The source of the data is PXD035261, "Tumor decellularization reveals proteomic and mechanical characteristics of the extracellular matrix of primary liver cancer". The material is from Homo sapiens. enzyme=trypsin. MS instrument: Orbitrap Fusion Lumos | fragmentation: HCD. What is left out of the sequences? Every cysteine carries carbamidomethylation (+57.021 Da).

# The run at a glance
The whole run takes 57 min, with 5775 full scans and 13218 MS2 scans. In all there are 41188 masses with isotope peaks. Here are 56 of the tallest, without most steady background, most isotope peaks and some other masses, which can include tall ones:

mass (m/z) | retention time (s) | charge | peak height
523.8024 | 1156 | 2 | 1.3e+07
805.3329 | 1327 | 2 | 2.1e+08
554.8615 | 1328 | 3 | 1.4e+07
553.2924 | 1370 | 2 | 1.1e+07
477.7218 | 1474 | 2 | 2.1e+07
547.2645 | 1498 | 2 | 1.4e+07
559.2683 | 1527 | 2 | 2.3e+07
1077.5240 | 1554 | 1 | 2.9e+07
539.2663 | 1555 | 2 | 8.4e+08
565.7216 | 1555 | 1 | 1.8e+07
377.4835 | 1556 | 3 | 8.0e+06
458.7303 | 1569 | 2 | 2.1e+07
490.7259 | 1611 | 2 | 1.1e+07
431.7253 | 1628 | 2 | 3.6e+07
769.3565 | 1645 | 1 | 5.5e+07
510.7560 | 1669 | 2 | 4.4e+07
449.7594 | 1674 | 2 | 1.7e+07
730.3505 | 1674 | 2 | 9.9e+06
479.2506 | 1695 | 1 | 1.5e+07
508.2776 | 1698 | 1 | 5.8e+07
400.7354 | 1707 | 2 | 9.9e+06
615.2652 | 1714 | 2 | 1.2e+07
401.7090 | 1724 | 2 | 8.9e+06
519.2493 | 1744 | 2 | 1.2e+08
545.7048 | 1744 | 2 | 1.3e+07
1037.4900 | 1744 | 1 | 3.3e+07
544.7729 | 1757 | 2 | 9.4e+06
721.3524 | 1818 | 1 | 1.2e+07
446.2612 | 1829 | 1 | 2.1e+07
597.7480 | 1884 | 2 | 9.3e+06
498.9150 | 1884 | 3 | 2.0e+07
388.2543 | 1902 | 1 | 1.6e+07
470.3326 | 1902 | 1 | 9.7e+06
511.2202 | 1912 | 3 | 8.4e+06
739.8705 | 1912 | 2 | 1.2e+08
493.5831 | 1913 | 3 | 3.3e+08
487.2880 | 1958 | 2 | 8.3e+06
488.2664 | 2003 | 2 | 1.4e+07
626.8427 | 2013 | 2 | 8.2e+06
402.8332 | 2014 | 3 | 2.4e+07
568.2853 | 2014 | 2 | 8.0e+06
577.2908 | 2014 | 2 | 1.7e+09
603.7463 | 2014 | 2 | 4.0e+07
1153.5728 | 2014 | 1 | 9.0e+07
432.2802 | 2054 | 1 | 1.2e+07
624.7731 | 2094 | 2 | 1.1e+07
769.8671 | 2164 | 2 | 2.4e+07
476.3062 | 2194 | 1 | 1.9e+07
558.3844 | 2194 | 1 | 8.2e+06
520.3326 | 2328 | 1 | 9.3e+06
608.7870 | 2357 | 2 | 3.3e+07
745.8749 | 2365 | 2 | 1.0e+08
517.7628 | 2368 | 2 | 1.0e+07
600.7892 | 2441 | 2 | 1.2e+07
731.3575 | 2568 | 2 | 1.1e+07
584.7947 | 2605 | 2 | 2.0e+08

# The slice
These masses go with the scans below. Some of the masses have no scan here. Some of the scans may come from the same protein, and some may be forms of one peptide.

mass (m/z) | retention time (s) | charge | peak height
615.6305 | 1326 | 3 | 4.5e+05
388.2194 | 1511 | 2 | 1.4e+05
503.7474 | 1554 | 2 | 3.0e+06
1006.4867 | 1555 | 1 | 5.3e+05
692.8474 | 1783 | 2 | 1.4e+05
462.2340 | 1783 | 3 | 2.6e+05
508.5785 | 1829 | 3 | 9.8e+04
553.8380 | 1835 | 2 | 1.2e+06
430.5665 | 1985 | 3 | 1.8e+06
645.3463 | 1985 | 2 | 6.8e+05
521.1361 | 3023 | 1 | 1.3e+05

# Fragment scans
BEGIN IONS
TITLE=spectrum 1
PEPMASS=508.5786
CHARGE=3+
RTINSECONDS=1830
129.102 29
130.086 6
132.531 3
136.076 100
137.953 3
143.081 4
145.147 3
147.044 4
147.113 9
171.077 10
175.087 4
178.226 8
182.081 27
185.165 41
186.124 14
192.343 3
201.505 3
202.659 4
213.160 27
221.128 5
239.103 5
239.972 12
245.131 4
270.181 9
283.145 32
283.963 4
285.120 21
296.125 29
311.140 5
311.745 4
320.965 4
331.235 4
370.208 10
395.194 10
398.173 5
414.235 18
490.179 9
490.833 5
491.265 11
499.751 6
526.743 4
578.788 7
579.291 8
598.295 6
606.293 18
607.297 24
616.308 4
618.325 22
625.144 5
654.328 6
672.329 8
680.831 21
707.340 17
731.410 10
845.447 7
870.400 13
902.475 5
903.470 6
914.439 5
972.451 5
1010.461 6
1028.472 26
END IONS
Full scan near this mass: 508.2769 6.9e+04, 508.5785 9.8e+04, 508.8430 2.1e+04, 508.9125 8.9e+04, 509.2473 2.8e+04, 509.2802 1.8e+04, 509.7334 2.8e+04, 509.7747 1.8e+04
Likeliest peptide: YFGKGTYTDCAIK [99%]
Fragment matches: 129.102 is y1-H2O+, 130.086 is y1-NH3+, 136.076 is Imm-Y, 147.113 is y1+, 186.124 is GK internal, 283.145 is a2+, 311.140 is b2+, 331.235 is y3+, 491.265 is y4+, 578.788 is y10++, 579.291 is y10++ M+1, 598.295 is y11-H2O++, 606.293 is y5+, 607.297 is y11++, 654.328 is b6+, 680.831 is y12++, 707.340 is y6+, 870.400 is y7+, 1010.461 is y9-H2O+, 1028.472 is y9+

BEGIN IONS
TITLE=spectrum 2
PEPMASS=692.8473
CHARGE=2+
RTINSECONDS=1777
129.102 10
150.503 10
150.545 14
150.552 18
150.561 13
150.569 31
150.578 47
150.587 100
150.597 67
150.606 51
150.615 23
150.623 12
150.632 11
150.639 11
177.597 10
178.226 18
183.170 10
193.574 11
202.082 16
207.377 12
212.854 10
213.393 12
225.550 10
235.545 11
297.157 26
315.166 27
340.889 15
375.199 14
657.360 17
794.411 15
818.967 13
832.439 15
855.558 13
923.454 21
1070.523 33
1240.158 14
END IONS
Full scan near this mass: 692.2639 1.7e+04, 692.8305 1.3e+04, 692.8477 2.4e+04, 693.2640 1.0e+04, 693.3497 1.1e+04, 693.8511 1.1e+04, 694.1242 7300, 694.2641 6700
Likeliest peptide: NSLFEYQKNNK [99%]
Fragment matches: 129.102 is y1-H2O+, 202.082 is b2+, 297.157 is b3-H2O+, 315.166 is b3+, 375.199 is y3+, 794.411 is y6+, 923.454 is y7+, 1070.523 is y8+

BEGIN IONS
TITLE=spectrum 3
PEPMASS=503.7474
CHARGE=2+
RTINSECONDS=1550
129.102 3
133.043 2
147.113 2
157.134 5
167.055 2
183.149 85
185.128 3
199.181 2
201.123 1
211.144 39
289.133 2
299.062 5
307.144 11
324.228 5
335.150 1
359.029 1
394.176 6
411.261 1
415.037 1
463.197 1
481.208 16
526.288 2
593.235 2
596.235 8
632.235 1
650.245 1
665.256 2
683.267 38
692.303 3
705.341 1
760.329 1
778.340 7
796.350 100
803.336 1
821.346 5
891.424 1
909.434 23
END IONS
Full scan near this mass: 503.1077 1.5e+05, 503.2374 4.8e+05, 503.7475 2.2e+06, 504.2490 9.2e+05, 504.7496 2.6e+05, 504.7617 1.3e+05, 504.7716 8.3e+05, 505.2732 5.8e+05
Likeliest peptide: PILSDSSCK [99%]
Fragment matches: 129.102 is y1-H2O+, 133.043 is Imm-C(cam), 147.113 is y1+, 183.149 is a2+, 201.123 is LS internal, 211.144 is b2+, 289.133 is y2-H2O+, 307.144 is y2+, 324.228 is b3+, 394.176 is y3+, 411.261 is b4+, 463.197 is y4-H2O+, 481.208 is y4+, 526.288 is b5+, 596.235 is y5+, 665.256 is y6-H2O+, 683.267 is y6+, 778.340 is y7-H2O+, 796.350 is y7+, 891.424 is y8-H2O+, 909.434 is y8+

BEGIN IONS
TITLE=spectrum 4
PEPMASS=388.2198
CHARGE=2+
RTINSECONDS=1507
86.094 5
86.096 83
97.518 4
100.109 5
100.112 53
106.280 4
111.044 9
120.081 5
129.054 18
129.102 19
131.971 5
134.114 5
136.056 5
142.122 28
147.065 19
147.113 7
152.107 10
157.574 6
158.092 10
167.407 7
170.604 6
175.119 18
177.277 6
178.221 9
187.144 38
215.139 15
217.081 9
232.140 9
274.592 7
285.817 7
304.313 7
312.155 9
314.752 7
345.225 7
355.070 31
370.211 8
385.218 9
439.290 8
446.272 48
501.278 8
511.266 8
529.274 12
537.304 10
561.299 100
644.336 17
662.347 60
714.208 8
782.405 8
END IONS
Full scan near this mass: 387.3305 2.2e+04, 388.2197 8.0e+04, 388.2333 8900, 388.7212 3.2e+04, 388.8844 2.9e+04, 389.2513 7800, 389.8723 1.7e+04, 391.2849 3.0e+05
Likeliest peptide: LTDTLGR [99%]
Fragment matches: 86.096 is Imm-L/I, 158.092 is y1-NH3+, 175.119 is y1+, 187.144 is a2+, 215.139 is b2+, 217.081 is TD internal, 232.140 is y2+, 312.155 is b3-H2O+, 345.225 is y3+, 446.272 is y4+, 561.299 is y5+, 644.336 is y6-H2O+, 662.347 is y6+

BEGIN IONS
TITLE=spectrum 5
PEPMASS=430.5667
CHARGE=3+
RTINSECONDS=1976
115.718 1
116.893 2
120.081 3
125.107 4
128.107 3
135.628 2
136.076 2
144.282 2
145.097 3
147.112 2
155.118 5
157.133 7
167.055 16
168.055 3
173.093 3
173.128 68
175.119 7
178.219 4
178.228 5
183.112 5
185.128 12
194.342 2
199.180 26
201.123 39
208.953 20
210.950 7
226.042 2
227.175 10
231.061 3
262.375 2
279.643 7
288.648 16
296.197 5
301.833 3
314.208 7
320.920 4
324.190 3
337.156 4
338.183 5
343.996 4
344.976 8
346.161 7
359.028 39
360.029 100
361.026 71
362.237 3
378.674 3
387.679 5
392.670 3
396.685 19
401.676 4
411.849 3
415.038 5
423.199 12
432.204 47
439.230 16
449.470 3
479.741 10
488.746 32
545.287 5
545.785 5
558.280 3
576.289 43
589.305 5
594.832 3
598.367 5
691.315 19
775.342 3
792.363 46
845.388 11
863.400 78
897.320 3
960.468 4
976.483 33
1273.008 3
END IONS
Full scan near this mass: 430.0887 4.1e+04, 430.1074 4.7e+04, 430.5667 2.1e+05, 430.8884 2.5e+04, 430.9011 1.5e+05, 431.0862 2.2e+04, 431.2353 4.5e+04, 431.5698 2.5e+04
Likeliest peptide: LSIIATDHTYR [99%]
Fragment matches: 136.076 is Imm-Y, 145.097 is AT-CO internal, 157.133 is IA-CO internal, 173.093 is AT internal, 173.128 is a2+, 175.119 is y1+, 183.112 is b2-H2O+, 185.128 is IA internal, 199.180 is II-CO internal, 201.123 is b2+, 227.175 is II internal, 279.643 is y4-H2O++, 288.648 is y4++, 296.197 is b3-H2O+, 314.208 is b3+, 337.156 is y5-H2O++, 338.183 is y2+, 346.161 is y5++, 387.679 is y6-H2O++, 396.685 is y6++, 423.199 is y7-H2O++, 432.204 is y7++, 439.230 is y3+, 479.741 is y8-H2O++, 488.746 is y8++, 545.287 is y9++, 545.785 is y9++ M+1, 558.280 is y4-H2O+, 576.289 is y4+, 691.315 is y5+, 775.342 is y6-NH3+, 792.363 is y6+, 845.388 is y7-H2O+, 863.400 is y7+, 976.483 is y8+

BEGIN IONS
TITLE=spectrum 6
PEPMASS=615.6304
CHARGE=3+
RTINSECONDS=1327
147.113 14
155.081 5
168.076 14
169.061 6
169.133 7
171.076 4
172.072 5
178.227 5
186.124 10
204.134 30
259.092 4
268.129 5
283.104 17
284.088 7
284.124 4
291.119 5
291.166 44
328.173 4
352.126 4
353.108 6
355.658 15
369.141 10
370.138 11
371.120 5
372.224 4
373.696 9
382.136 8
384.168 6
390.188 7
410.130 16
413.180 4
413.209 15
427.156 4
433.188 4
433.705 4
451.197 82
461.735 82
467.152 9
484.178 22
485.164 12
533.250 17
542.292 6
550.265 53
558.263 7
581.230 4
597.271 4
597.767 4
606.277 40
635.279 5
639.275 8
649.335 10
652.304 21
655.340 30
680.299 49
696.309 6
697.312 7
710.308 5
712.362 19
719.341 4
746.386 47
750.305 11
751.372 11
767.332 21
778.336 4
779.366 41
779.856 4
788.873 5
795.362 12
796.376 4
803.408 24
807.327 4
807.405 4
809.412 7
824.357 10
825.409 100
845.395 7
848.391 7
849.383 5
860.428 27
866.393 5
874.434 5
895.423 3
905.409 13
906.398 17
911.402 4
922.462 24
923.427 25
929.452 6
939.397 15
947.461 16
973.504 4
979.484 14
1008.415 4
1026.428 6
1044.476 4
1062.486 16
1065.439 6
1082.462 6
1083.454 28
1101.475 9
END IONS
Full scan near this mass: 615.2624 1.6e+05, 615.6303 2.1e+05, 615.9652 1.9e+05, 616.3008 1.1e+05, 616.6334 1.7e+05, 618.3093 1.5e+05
Likeliest peptide: VGPP[Oxidation]GP[Oxidation]SGNAGPP[Oxidation]GP[Oxidation]P[Oxidation]GPAGK [40%]; else VGP[Oxidation]P[Oxidation]GPSGNAGPP[Oxidation]GP[Oxidation]P[Oxidation]GPAGK [25%]
The peaks do not settle the modification site.
Fragment matches (best match): 147.113 is y1+, 186.124 is y2-H2O+, 204.134 is y2+, 268.129 is GPP[Oxidation] internal, 284.124 is P[Oxidation]GP[Oxidation] internal, 328.173 is y7++, 372.224 is y4+, 413.209 is y9++, 461.735 is y10++, 542.292 is y6+, 655.340 is y7+, 712.362 is y8+, 778.336 is b9-NH3+, 795.362 is b9+, 796.376 is y18++, 825.409 is y9+, 848.391 is b10-H2O+, 866.393 is b10+, 895.423 is a11+, 905.409 is b11-H2O+, 906.398 is b11-NH3+, 922.462 is y10+, 923.427 is b11+, 979.484 is y11+

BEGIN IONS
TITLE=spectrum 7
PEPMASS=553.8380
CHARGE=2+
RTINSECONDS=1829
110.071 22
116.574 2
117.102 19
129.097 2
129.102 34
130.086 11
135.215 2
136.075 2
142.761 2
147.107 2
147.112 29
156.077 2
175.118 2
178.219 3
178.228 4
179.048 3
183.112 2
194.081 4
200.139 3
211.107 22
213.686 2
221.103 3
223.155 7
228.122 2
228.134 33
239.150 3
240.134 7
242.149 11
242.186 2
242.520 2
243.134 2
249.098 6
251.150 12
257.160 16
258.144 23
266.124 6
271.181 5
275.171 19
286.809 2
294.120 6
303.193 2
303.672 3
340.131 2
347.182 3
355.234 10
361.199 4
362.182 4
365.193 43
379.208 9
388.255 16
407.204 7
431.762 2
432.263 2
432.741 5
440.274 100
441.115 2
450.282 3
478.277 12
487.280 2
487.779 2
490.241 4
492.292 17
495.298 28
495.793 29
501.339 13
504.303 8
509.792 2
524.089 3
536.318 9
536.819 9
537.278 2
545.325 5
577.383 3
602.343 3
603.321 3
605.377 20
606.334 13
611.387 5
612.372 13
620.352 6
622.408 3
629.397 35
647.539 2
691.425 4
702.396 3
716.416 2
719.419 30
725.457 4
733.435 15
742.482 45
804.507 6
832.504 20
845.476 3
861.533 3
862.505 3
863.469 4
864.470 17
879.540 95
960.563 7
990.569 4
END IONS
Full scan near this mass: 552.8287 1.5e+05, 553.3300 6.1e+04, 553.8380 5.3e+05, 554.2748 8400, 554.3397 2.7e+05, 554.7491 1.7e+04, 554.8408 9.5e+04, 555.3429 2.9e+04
Likeliest peptide: VQHIQLLQK [99%]
Fragment matches: 110.071 is Imm-H, 129.102 is y1-H2O+, 130.086 is y1-NH3+, 147.112 is y1+, 200.139 is a2+, 211.107 is b2-NH3+, 223.155 is HI-CO internal, 228.134 is b2+, 242.149 is IQ internal, 251.150 is HI internal, 257.160 is y2-H2O+, 258.144 is y2-NH3+, 266.124 is QH internal, 275.171 is y2+, 303.672 is b5++, 347.182 is b3-H2O+, 355.234 is IQL internal, 365.193 is b3+, 379.208 is QHI internal, 388.255 is y3+, 431.762 is y7-NH3++, 432.263 is y7-NH3++ M+1, 440.274 is y7++, 450.282 is a4+, 478.277 is b4+, 492.292 is HIQL internal, 495.793 is y8-NH3++, 501.339 is y4+, 504.303 is y8++, 545.325 is p-NH3++, 606.334 is b5+, 612.372 is y5-NH3+, 629.397 is y5+, 691.425 is a6+, 702.396 is b6-NH3+, 719.419 is b6+, 725.457 is y6-NH3+, 742.482 is y6+, 804.507 is a7+, 832.504 is b7+, 862.505 is y7-NH3+, 879.540 is y7+, 960.563 is b8+, 990.569 is y8-NH3+

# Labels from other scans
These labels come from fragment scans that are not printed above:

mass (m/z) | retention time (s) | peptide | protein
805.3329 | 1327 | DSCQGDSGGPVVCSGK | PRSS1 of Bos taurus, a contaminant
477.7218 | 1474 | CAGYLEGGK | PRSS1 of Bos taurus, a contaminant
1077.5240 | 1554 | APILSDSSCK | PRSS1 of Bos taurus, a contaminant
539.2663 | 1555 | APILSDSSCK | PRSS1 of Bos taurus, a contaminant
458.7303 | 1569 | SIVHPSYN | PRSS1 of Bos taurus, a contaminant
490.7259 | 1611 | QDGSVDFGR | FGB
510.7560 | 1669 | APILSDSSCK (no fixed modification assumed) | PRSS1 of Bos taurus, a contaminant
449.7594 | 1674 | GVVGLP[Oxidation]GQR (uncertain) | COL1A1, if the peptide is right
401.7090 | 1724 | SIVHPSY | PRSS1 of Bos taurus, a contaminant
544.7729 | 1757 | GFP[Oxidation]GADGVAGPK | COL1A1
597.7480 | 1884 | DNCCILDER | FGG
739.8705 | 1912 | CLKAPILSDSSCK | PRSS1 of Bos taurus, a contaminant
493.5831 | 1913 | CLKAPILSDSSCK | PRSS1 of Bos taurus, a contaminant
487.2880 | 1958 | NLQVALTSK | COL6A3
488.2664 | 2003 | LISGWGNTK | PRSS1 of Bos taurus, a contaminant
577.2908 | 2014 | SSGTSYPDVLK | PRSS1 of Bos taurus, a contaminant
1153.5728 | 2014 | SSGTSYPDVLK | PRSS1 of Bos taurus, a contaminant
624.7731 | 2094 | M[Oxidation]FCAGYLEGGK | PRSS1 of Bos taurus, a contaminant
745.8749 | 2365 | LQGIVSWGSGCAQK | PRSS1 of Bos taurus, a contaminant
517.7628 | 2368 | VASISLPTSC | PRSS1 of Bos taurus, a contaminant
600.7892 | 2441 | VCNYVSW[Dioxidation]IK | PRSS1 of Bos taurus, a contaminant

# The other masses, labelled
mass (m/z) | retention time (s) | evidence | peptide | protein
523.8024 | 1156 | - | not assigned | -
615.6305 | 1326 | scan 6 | VGPP[Oxidation]GP[Oxidation]SGNAGPP[Oxidation]GP[Oxidation]P[Oxidation]GPAGK (only a guess) | COL1A1, if the peptide is right
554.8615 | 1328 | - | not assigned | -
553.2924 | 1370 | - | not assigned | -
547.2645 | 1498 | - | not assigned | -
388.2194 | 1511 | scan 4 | LTDTLGR | CBS
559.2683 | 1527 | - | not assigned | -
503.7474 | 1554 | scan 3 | PILSDSSCK | PRSS1 of Bos taurus, a contaminant
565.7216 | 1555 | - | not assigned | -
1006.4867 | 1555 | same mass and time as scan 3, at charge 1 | PILSDSSCK | PRSS1 of Bos taurus, a contaminant
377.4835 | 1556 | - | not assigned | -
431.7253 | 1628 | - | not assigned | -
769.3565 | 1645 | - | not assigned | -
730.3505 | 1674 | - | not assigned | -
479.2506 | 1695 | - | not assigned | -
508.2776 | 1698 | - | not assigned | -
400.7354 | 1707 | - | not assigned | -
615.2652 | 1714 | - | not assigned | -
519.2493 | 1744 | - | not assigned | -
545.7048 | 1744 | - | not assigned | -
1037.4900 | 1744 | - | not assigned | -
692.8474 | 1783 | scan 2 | NSLFEYQKNNK | FGA
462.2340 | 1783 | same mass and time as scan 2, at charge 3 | NSLFEYQKNNK | FGA
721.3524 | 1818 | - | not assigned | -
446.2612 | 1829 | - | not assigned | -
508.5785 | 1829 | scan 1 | YFGKGTYTDCAIK | COL6A1
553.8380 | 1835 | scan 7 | VQHIQLLQK | FGA
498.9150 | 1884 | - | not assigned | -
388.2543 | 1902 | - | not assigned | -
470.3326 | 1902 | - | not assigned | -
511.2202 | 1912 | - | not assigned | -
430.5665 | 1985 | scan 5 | LSIIATDHTYR | COL6A1
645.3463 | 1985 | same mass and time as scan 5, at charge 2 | LSIIATDHTYR | COL6A1
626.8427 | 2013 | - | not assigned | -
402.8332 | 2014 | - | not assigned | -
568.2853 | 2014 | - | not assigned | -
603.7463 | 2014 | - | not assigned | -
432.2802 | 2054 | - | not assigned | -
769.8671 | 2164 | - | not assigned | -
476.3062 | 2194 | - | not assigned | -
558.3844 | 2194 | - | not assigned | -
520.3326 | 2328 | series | likely an ethoxylated polymer, one of a series with steps of C2H4O | -
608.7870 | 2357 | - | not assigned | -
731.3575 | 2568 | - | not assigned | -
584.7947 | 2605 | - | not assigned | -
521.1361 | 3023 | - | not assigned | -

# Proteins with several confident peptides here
- Scans 1 and 5: 2 peptides of Collagen alpha-1(VI) chain (COL6A1, P12109). These scans cover residues 122-134 and 200-210 of its 1028 residues.
- Scans 2 and 7: 2 peptides of Fibrinogen alpha chain (FGA, P02671). These scans cover residues 90-100 and 149-157 of its 866 residues.